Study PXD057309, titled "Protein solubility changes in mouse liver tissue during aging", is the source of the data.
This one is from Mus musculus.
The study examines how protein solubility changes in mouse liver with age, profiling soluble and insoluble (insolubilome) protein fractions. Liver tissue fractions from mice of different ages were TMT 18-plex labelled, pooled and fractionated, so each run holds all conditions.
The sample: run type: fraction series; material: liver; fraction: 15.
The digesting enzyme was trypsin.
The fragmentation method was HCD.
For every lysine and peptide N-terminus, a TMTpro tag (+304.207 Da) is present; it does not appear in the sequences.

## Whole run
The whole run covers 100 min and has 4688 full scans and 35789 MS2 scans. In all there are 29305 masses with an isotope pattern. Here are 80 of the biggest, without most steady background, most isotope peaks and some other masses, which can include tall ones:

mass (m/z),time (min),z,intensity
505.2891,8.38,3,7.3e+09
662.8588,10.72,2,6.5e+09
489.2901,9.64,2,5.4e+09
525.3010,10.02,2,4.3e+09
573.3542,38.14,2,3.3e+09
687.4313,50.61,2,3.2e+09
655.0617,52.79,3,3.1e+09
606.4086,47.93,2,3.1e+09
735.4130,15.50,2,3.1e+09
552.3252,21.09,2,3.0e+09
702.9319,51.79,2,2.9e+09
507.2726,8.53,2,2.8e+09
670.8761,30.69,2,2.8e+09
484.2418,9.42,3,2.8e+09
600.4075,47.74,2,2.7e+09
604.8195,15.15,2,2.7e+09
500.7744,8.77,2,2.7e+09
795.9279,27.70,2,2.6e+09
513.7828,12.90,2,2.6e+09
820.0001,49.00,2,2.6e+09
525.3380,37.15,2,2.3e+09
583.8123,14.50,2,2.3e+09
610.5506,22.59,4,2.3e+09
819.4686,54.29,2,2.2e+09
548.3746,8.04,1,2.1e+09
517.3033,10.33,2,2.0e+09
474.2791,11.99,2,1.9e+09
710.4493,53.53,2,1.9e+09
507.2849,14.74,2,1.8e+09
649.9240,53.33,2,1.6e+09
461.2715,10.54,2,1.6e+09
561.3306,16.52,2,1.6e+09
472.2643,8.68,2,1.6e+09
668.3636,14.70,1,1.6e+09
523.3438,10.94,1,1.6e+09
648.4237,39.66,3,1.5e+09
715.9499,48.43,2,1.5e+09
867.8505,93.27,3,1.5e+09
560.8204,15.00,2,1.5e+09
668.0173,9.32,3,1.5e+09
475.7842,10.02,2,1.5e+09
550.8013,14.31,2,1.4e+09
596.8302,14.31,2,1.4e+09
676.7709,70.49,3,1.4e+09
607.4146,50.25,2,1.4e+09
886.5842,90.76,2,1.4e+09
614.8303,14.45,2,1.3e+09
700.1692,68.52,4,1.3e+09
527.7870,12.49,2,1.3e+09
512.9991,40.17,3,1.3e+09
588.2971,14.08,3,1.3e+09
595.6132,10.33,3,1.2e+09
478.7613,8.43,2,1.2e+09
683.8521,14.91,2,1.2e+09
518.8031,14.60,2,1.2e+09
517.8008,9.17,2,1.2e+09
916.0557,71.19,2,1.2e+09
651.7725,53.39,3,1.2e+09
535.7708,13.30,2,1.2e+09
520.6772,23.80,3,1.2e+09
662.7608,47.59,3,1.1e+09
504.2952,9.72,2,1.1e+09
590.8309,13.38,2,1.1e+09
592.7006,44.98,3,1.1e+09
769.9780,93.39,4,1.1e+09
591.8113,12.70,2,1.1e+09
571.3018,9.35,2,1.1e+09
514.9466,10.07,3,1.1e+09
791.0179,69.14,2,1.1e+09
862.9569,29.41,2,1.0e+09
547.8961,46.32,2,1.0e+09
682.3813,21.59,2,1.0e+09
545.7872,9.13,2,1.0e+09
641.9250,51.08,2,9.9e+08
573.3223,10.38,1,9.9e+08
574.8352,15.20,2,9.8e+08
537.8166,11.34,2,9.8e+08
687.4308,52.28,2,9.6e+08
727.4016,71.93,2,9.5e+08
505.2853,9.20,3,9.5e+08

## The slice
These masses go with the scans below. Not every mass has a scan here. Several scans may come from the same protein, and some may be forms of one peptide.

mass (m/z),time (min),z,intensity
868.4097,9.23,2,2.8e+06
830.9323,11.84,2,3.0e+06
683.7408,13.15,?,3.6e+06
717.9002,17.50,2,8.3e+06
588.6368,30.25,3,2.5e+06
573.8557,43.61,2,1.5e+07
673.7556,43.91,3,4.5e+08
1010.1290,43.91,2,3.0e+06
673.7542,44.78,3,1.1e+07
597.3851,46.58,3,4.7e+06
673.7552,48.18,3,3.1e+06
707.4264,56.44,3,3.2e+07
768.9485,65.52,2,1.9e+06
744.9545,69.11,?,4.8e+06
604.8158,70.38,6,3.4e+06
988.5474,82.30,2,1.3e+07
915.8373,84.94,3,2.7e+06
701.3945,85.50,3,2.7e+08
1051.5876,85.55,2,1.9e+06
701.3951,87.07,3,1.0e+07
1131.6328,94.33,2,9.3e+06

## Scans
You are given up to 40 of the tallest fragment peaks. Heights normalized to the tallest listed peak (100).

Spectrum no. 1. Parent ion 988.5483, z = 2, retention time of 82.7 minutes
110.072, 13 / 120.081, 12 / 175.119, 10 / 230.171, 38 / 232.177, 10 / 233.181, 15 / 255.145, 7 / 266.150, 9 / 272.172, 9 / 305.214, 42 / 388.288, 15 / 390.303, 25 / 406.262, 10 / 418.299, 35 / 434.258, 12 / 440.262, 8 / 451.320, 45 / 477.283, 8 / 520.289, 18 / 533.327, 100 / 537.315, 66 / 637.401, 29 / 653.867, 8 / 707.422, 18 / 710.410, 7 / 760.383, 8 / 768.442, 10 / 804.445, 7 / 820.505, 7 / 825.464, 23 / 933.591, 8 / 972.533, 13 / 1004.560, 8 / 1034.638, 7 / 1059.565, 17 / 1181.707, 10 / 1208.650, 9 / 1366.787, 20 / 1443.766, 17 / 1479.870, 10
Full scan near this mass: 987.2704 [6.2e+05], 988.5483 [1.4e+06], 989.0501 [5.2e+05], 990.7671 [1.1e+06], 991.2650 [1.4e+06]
Ions assigned: 120.081 = Imm-F, 305.214 = tag ion, 390.303 = a1, 418.299 = b1, 451.320 = y1, 533.327 = b2, 637.401 = y2, 768.442 = y3, 804.445 = b5, 825.464 = y4, 972.533 = y5, 1004.560 = b7, 1059.565 = y6, 1208.650 = b9, 1443.766 = y10
Interpretation: IDPSSLSFGMWK
Reliability: near certain
From: Scavenger receptor class B member 1 (Scarb1, Q61009)

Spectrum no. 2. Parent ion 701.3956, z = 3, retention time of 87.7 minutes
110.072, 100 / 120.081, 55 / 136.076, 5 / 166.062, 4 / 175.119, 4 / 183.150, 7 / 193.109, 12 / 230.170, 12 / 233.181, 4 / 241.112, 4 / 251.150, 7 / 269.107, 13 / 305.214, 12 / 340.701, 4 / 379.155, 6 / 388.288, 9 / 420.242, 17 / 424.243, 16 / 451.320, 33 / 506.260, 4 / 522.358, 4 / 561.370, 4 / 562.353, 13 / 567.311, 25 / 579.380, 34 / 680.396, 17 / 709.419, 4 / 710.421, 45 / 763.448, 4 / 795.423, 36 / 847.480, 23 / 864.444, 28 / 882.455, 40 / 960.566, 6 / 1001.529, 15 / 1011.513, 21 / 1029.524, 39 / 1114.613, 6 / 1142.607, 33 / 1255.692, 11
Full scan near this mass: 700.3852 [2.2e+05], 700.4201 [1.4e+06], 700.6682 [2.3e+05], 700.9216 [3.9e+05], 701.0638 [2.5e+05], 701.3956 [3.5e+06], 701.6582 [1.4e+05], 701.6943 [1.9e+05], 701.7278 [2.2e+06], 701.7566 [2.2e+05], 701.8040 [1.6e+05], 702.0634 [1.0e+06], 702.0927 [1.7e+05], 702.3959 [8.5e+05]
Ions assigned: 110.072 = Imm-H, 120.081 = Imm-F, 241.112 = HM-CO internal, 251.150 = IH internal, 269.107 = HM internal, 305.214 = tag ion, 420.242 = b1, 424.243 = y4++, 451.320 = y1, 561.370 = y2-H2O, 562.353 = y2-NH3, 567.311 = b2, 579.380 = y2, 680.396 = b3, 710.421 = y3, 795.423 = b4, 847.480 = y4, 864.444 = b5-H2O, 882.455 = b5, 960.566 = y5, 1001.529 = a6, 1011.513 = b6-H2O, 1029.524 = b6, 1114.613 = a7, 1142.607 = b7, 1255.692 = b8
Interpretation: DFIDSFLIHMQK
Reliability: near certain
From: Cytochrome P450 2A12 (Cyp2a12, P56593)

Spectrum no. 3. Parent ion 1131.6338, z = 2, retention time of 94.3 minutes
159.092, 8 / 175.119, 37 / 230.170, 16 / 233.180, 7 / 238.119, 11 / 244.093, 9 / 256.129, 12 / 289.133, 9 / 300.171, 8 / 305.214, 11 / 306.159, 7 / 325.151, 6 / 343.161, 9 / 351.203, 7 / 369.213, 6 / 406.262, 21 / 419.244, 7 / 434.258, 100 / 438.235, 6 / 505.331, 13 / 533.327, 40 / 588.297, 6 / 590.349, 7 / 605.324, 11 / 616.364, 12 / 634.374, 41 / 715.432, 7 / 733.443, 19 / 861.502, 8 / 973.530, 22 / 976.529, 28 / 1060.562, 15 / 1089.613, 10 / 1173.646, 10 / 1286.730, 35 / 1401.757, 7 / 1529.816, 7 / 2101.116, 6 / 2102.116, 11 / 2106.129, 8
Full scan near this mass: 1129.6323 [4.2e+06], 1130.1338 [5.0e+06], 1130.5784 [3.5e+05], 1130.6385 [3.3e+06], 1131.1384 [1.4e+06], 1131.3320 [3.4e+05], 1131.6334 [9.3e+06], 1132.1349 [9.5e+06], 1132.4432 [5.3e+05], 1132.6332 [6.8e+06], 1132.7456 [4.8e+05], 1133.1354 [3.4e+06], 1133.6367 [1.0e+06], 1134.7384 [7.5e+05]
Ions assigned: 159.092 = Imm-W, 175.119 = y1, 238.119 = SPA-H2O internal, 244.093 = QD internal, 256.129 = SPA internal, 289.133 = y2-NH3, 300.171 = IW internal, 305.214 = tag ion, 306.159 = y2, 343.161 = VQD internal, 369.213 = LSPA internal, 406.262 = a1, 419.244 = y3, 434.258 = b1, 505.331 = a2, 533.327 = b2, 588.297 = y4-NH3, 605.324 = y4, 616.364 = b3-H2O, 634.374 = b3, 715.432 = b4-H2O, 733.443 = b4, 861.502 = b5, 973.530 = y8, 976.529 = b6, 1060.562 = y9, 1089.613 = b7, 1173.646 = y10, 1286.730 = y11, 1401.757 = y12, 1529.816 = y13
Interpretation: EVTVQDLLSPASIWLMR
Reliability: near certain
From: UDP-glucuronosyltransferase 1A1 (Ugt1a1, Q63886)

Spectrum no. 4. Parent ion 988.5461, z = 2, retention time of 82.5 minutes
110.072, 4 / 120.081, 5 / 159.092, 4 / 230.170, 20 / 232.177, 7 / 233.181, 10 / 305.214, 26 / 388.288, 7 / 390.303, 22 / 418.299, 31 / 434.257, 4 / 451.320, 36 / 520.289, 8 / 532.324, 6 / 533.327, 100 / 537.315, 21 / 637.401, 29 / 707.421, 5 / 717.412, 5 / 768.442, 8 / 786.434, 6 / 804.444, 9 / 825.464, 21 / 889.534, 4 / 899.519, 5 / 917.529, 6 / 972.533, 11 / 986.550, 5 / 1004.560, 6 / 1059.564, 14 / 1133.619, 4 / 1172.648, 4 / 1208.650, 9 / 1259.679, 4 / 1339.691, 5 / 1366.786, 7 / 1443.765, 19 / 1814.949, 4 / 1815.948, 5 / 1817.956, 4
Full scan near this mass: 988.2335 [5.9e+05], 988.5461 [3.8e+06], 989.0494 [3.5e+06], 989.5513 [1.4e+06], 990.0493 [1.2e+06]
The same precursor as scan 1 and at about the same time. Shared peaks include that scan's b9, y1, y2, y3, y4, y5, y6 and y10.
Ions assigned: 120.081 = Imm-F, 159.092 = Imm-W, 305.214 = tag ion, 390.303 = a1, 418.299 = b1, 451.320 = y1, 533.327 = b2, 637.401 = y2, 717.412 = b4, 768.442 = y3, 786.434 = b5-H2O, 804.444 = b5, 825.464 = y4, 889.534 = a6, 899.519 = b6-H2O, 917.529 = b6, 972.533 = y5, 986.550 = b7-H2O, 1004.560 = b7, 1059.564 = y6, 1133.619 = b8-H2O, 1172.648 = y7, 1208.650 = b9, 1259.679 = y8, 1339.691 = b10, 1443.765 = y10
Interpretation: IDPSSLSFGMWK
Reliability: near certain
From: Scavenger receptor class B member 1 (Scarb1, Q61009)

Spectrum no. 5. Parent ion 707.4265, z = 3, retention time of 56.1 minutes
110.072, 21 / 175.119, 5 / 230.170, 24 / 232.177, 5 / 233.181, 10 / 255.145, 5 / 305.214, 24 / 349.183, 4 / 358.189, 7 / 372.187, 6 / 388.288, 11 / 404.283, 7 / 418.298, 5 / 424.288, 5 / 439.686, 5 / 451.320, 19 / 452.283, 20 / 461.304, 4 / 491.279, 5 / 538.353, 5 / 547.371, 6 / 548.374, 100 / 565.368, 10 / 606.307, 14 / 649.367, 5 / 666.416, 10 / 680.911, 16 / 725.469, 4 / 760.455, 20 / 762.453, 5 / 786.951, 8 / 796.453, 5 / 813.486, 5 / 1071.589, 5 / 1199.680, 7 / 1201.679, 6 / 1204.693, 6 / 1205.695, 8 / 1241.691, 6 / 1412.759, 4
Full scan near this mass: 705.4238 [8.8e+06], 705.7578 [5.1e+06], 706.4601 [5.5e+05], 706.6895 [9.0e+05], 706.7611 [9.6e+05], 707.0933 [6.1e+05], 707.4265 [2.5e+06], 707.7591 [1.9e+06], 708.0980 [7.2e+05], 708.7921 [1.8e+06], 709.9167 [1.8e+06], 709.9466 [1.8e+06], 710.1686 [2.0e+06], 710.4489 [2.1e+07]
Ions assigned: 305.214 = tag ion, 424.288 = a1, 451.320 = y1, 452.283 = b1, 548.374 = y2, 565.368 = b2, 666.416 = b3, 680.911 = b6++, 760.455 = y4, 786.951 = b8++, 796.453 = TFKD internal, 813.486 = b4
Interpretation: FLTFKDPDPK
Reliability: near certain
From: Large ribosomal subunit protein mL39 (Mrpl39, Q9JKF7)

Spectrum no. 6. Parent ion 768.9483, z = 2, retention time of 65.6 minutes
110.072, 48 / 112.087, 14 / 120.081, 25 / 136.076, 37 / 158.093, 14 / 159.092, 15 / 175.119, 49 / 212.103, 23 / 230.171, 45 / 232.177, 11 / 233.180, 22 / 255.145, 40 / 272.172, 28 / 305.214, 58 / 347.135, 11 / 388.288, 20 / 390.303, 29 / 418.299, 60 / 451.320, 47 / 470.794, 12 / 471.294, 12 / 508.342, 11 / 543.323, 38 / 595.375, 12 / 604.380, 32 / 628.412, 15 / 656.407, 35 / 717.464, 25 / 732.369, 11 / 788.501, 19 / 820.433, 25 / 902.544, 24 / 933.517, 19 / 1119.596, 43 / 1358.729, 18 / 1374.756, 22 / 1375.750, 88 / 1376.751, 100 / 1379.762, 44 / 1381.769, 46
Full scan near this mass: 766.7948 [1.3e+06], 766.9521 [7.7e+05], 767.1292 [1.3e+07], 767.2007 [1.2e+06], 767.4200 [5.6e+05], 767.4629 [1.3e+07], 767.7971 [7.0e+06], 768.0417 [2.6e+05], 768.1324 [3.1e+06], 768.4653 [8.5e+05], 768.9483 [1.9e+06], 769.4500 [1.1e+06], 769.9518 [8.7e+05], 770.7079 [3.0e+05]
Ions assigned: 112.087 = Imm-R-NH3, 136.076 = Imm-Y, 158.093 = y1-NH3, 159.092 = Imm-W, 175.119 = y1, 255.145 = y2-NH3, 272.172 = y2, 305.214 = tag ion, 390.303 = a1, 418.299 = b1, 604.380 = b2, 717.464 = b3, 732.369 = y6-NH3, 788.501 = b4, 820.433 = y7, 902.544 = b5, 933.517 = y8, 1119.596 = y9
Interpretation: LWIANYSLPR
Reliability: near certain
From: U4/U6 small nuclear ribonucleoprotein Prp4 (Prpf4, Q9DAW6)

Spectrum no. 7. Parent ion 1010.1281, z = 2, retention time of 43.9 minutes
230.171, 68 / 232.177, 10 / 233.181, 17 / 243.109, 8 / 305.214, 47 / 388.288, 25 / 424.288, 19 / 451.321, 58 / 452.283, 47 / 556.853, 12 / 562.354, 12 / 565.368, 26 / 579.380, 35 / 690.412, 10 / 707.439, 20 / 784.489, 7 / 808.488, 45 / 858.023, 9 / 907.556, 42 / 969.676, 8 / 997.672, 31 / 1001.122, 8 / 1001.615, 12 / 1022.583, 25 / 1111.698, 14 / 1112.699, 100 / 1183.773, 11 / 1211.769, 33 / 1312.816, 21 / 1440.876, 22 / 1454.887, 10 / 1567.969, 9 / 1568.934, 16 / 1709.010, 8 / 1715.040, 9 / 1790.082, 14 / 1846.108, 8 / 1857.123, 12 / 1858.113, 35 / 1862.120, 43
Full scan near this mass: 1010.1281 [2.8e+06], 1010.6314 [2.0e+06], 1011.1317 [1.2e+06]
Ions assigned: 305.214 = tag ion, 424.288 = a1, 451.321 = y1, 452.283 = b1, 556.853 = b4++, 562.354 = y2-NH3, 565.368 = b2, 579.380 = y2, 690.412 = y3-NH3, 707.439 = y3, 784.489 = y8++, 808.488 = y4, 907.556 = y5, 969.676 = a3, 997.672 = b3, 1001.122 = precursor-H2O++, 1001.615 = precursor-NH3++, 1022.583 = y6, 1112.699 = b4, 1183.773 = a5, 1211.769 = b5, 1312.816 = b6, 1440.876 = b7, 1454.887 = y7, 1567.969 = y8, 1568.934 = b8
Interpretation: FLKDVTQQK
Reliability: near certain
From: Cytochrome P450 2C70 (Cyp2c70, Q91W64)

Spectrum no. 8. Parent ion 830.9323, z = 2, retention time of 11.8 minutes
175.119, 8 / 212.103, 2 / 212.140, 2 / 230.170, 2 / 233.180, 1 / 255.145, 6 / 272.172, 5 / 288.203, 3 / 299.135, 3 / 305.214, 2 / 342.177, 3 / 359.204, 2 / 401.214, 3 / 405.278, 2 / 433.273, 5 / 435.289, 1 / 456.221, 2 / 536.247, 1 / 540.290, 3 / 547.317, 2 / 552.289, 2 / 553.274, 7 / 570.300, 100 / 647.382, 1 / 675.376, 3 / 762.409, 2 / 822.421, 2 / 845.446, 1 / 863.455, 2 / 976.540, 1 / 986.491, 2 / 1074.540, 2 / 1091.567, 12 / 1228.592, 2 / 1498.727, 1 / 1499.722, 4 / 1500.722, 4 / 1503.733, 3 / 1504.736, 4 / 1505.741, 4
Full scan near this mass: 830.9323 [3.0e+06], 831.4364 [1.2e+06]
Ions assigned: 175.119 = y1, 212.103 = PN internal, 255.145 = y2-NH3, 272.172 = y2, 299.135 = PNS internal, 305.214 = tag ion, 342.177 = y3-NH3, 359.204 = y3, 405.278 = a1, 433.273 = b1, 456.221 = y4-NH3, 547.317 = b2, 552.289 = y5-H2O, 553.274 = y5-NH3, 570.300 = y5, 647.382 = a3, 675.376 = b3, 762.409 = b4, 822.421 = precursor-NH3++, 845.446 = b5-H2O, 863.455 = b5, 976.540 = b6, 986.491 = y9, 1074.540 = b7-NH3, 1091.567 = b7, 1228.592 = y11
Interpretation: QNQSTLDPNSPR
Reliability: near certain
From: Cytochrome P450 2A12 (Cyp2a12, P56593)

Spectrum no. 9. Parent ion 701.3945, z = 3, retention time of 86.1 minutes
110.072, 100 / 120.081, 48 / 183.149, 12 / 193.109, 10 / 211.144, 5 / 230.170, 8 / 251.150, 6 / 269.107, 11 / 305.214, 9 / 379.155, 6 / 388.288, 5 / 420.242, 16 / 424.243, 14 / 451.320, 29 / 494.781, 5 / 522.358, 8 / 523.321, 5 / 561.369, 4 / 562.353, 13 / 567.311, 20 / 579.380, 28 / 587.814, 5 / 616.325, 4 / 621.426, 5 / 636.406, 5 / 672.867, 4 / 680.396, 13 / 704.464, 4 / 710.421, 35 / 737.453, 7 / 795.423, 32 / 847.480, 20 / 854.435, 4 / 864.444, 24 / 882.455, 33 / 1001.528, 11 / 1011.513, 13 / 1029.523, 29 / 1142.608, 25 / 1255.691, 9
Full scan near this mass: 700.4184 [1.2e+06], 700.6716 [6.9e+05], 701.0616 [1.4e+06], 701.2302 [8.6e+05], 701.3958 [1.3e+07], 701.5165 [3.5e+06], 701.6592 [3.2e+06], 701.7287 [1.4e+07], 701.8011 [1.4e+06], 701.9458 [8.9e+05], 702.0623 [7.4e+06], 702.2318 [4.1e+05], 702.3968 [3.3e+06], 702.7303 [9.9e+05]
Same precursor as scan 2, but 2 min earlier. Recurring here: that scan's b6, b7, b8, y1, y2, y3, y4 and y4++.
Ions assigned: 110.072 = Imm-H, 120.081 = Imm-F, 251.150 = IH internal, 269.107 = HM internal, 305.214 = tag ion, 420.242 = b1, 424.243 = y4++, 451.320 = y1, 561.369 = y2-H2O, 562.353 = y2-NH3, 567.311 = b2, 579.380 = y2, 680.396 = b3, 710.421 = y3, 795.423 = b4, 847.480 = y4, 864.444 = b5-H2O, 882.455 = b5, 1001.528 = a6, 1011.513 = b6-H2O, 1029.523 = b6, 1142.608 = b7, 1255.691 = b8
Interpretation: DFIDSFLIHMQK
Reliability: near certain
From: Cytochrome P450 2A12 (Cyp2a12, P56593)

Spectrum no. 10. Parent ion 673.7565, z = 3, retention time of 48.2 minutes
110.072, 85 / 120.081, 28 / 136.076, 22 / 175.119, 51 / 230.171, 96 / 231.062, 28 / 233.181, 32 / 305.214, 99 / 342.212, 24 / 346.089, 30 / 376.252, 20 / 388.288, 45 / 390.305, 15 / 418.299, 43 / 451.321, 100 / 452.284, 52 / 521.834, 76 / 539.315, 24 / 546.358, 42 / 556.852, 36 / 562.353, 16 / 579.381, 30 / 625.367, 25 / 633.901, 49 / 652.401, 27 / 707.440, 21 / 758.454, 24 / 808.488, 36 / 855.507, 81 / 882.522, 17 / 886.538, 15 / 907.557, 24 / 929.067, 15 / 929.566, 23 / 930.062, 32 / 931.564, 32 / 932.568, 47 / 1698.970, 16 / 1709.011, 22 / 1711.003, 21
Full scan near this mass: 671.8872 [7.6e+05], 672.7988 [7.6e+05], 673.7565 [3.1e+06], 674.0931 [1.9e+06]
The same neutral mass as scan 7, at another charge, but 4 min later. Recurring here: that scan's b1, b4++, y1, y2, y3, y4 and y5.
Ions assigned: 120.081 = Imm-F, 305.214 = tag ion, 451.321 = y1, 452.284 = b1, 556.852 = b4++, 562.353 = y2-NH3, 579.381 = y2, 707.440 = y3, 808.488 = y4, 907.557 = y5
Interpretation: FLKDVTQQK
Reliability: near certain
From: Cytochrome P450 2C70 (Cyp2c70, Q91W64)

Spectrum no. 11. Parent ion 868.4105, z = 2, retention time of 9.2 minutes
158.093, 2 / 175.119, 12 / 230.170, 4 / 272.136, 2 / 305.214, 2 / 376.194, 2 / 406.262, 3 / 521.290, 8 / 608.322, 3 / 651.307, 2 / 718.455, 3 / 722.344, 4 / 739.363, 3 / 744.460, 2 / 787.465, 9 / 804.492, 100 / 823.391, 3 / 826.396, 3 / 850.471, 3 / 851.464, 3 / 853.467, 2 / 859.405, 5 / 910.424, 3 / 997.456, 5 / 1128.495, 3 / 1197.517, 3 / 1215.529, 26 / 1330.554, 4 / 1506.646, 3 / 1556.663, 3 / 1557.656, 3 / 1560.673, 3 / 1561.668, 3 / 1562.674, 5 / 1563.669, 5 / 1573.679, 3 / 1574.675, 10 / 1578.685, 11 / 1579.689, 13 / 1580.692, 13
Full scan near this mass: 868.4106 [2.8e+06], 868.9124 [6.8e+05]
Ions assigned: 158.093 = y1-NH3, 175.119 = y1, 272.136 = y2-NH3, 305.214 = tag ion, 376.194 = y3, 406.262 = b1, 521.290 = b2, 608.322 = b3, 651.307 = y6, 722.344 = y7, 739.363 = b4, 823.391 = y8, 826.396 = b5, 859.405 = precursor-H2O++, 910.424 = y9, 997.456 = y10, 1128.495 = y11, 1197.517 = y12-H2O, 1215.529 = y12, 1330.554 = y13
Interpretation: TDSMSSTASSTSNR
Reliability: near certain
From: Phosphoinositide 3-kinase adapter protein 1 (Pik3ap1, Q9EQ32)

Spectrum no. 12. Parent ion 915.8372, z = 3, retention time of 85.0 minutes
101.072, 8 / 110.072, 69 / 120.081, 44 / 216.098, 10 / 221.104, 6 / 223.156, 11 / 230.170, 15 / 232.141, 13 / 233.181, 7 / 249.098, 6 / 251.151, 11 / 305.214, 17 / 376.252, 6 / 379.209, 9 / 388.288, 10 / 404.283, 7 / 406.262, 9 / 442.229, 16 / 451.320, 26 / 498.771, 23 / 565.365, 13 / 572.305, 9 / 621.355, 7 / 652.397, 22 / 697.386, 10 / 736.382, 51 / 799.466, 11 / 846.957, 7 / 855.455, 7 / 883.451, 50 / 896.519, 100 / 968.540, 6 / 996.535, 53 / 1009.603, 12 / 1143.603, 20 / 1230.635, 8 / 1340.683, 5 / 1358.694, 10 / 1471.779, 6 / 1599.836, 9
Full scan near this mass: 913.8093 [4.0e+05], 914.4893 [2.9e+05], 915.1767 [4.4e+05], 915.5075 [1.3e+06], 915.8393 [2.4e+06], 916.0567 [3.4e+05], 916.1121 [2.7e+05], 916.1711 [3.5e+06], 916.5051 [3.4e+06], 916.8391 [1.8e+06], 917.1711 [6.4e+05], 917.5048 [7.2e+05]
Ions assigned: 101.072 = Imm-Q, 110.072 = Imm-H, 120.081 = Imm-F, 216.098 = SQ internal, 223.156 = HL-CO internal, 251.151 = HL internal, 305.214 = tag ion, 379.209 = LQH internal, 406.262 = b1, 451.320 = y1, 565.365 = y2, 621.355 = b3, 652.397 = y3, 736.382 = b4, 799.466 = y4, 855.455 = a5, 883.451 = b5, 896.519 = y5, 968.540 = a6, 996.535 = b6, 1009.603 = y6, 1143.603 = b7, 1230.635 = b8, 1340.683 = b9-H2O, 1358.694 = b9, 1471.779 = b10, 1599.836 = b11
Interpretation: TSQDFLFSQLQHLPFSNK
Reliability: near certain
From: MKIAA0225 protein (Nup205, Q6ZQG1)

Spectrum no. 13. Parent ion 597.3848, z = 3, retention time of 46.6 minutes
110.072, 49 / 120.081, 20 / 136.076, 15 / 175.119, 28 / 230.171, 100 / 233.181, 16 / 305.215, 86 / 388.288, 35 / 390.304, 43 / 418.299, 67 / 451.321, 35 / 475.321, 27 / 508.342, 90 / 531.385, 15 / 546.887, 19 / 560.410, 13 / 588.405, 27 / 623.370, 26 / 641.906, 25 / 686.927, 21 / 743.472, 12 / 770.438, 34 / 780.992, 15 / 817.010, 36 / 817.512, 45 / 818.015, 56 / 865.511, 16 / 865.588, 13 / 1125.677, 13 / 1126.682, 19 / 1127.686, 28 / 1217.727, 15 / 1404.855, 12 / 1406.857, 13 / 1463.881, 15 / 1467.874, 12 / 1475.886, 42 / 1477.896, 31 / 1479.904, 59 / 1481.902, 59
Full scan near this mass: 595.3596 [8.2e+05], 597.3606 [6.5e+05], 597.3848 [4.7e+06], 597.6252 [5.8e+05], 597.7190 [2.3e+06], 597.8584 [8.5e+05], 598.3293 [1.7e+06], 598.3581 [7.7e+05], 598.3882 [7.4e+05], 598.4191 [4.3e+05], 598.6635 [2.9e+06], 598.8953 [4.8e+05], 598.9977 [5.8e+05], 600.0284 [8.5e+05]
Ions assigned: 120.081 = Imm-F, 305.215 = tag ion, 390.304 = a1, 418.299 = b1, 451.321 = y1, 475.321 = b2, 508.342 = y2, 560.410 = a3, 588.405 = b3, 623.370 = y3, 641.906 = b6++, 686.927 = y7++, 770.438 = y4
Interpretation: LGLKFDGK
Reliability: near certain
From: Ubiquitin thioesterase otulin (Otulin, Q3UCV8)

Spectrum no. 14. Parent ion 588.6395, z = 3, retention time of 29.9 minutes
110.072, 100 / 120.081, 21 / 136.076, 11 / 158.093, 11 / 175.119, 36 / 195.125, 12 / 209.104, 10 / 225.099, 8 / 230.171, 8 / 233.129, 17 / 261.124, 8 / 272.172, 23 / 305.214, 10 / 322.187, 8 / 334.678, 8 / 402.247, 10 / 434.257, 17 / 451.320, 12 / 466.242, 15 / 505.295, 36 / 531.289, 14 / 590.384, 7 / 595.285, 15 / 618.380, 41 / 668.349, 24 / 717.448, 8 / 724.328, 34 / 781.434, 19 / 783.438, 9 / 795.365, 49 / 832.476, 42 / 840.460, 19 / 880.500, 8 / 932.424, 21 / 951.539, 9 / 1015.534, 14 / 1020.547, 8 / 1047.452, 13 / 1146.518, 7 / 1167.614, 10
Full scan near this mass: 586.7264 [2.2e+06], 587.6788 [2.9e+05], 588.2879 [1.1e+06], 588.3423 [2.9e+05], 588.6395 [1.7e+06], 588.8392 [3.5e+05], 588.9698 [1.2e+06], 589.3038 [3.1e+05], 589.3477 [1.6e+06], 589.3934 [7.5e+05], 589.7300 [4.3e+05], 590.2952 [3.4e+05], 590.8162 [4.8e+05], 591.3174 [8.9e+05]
Ions assigned: 110.072 = Imm-H, 120.081 = Imm-F, 158.093 = y1-NH3, 175.119 = y1, 209.104 = HA internal, 305.214 = tag ion, 434.257 = b1, 466.242 = y4, 505.295 = b2, 590.384 = a3, 595.285 = y5, 618.380 = b3, 717.448 = b4, 724.328 = y6, 795.365 = y7, 832.476 = b5, 932.424 = y8, 1047.452 = y9, 1146.518 = y10
Interpretation: EALVDHAEEFSGR
Reliability: very likely
From: Cytochrome P450 2A12 (Cyp2a12, P56593)

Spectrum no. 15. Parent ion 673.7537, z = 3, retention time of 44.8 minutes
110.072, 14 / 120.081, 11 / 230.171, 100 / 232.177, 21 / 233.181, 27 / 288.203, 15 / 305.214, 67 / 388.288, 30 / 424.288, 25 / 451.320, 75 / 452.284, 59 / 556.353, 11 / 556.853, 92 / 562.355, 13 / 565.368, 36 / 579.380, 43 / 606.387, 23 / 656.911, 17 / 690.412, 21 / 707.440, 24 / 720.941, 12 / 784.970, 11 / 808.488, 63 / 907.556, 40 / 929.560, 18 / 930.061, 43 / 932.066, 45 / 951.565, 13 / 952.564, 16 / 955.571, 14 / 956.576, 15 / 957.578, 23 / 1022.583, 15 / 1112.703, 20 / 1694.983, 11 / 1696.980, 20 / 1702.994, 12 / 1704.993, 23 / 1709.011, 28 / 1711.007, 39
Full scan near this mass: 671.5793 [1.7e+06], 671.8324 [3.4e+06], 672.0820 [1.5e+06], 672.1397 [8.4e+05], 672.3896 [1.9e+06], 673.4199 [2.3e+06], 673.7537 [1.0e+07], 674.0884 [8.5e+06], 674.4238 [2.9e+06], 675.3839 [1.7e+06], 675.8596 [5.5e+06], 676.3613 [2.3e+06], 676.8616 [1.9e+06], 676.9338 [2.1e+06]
Same neutral mass as scan 7, at another charge. Shared peaks include that scan's b4, b4++, y1, y2, y3, y4, y5 and y6.
Ions assigned: 120.081 = Imm-F, 305.214 = tag ion, 424.288 = a1, 451.320 = y1, 452.284 = b1, 556.853 = b4++, 562.355 = y2-NH3, 565.368 = b2, 579.380 = y2, 606.387 = b5++, 656.911 = b6++, 690.412 = y3-NH3, 707.440 = y3, 720.941 = b7++, 784.970 = b8++, 808.488 = y4, 907.556 = y5, 1022.583 = y6, 1112.703 = b4
Interpretation: FLKDVTQQK
Reliability: near certain
From: Cytochrome P450 2C70 (Cyp2c70, Q91W64)

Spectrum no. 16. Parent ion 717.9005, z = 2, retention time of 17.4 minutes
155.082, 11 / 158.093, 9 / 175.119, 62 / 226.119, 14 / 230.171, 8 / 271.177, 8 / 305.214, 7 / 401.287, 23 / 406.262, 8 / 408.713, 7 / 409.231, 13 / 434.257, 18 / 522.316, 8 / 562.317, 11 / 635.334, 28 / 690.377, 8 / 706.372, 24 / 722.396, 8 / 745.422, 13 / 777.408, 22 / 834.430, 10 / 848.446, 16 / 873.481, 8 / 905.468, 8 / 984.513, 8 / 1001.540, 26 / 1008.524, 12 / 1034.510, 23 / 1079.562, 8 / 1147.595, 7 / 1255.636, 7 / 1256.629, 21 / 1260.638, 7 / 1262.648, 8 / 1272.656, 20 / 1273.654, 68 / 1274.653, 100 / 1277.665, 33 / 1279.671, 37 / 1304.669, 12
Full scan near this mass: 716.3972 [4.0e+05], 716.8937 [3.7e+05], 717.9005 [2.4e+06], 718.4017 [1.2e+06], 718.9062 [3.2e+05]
Ions assigned: 158.093 = y1-NH3, 175.119 = y1, 271.177 = y2-NH3, 305.214 = tag ion, 401.287 = y3, 406.262 = a1, 434.257 = b1, 562.317 = b2, 690.377 = b3, 745.422 = y7, 834.430 = b5, 873.481 = y8, 905.468 = b6, 984.513 = y9-NH3, 1001.540 = y9, 1034.510 = b7, 1147.595 = b8
Interpretation: EQQGSAELLR
Reliability: near certain
From: MKIAA0225 protein (Nup205, Q6ZQG1)

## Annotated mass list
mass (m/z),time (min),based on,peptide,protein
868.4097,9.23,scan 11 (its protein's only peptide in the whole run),TDSMSSTASSTSNR,Pik3ap1 (rests on one peptide)
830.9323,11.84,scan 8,QNQSTLDPNSPR,Cyp2a12
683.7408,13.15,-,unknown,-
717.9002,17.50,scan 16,EQQGSAELLR,Nup205
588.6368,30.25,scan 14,EALVDHAEEFSGR,Cyp2a12
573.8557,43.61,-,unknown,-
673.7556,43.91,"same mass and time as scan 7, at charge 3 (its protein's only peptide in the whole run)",FLKDVTQQK,Cyp2c70 (rests on one peptide)
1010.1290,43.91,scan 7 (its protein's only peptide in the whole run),FLKDVTQQK,Cyp2c70 (rests on one peptide)
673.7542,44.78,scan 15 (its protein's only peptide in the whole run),FLKDVTQQK,Cyp2c70 (rests on one peptide)
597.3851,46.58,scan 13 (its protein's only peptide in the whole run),LGLKFDGK,Otulin (rests on one peptide)
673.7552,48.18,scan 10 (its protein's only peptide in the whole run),FLKDVTQQK,Cyp2c70 (rests on one peptide)
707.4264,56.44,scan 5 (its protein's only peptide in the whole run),FLTFKDPDPK,Mrpl39 (rests on one peptide)
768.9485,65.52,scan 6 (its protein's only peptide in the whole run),LWIANYSLPR,Prpf4 (rests on one peptide)
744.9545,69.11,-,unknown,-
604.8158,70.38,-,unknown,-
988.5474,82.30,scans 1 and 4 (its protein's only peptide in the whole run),IDPSSLSFGMWK,Scarb1 (rests on one peptide)
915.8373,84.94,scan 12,TSQDFLFSQLQHLPFSNK,Nup205
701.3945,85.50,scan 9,DFIDSFLIHMQK,Cyp2a12
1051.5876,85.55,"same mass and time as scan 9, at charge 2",DFIDSFLIHMQK,Cyp2a12
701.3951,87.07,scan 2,DFIDSFLIHMQK,Cyp2a12
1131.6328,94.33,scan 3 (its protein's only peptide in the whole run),EVTVQDLLSPASIWLMR,Ugt1a1 (rests on one peptide)

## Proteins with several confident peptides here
- Scans 2, 8, 9 and 14: 3 peptides of Cytochrome P450 2A12 (Cyp2a12, P56593). These scans cover residues 88-100 and 253-276 of its 492 residues.
- Scans 12 and 16: 2 peptides of MKIAA0225 protein (Nup205, Q6ZQG1). These scans cover residues 1145-1162 and 1625-1634 of its 2067 residues.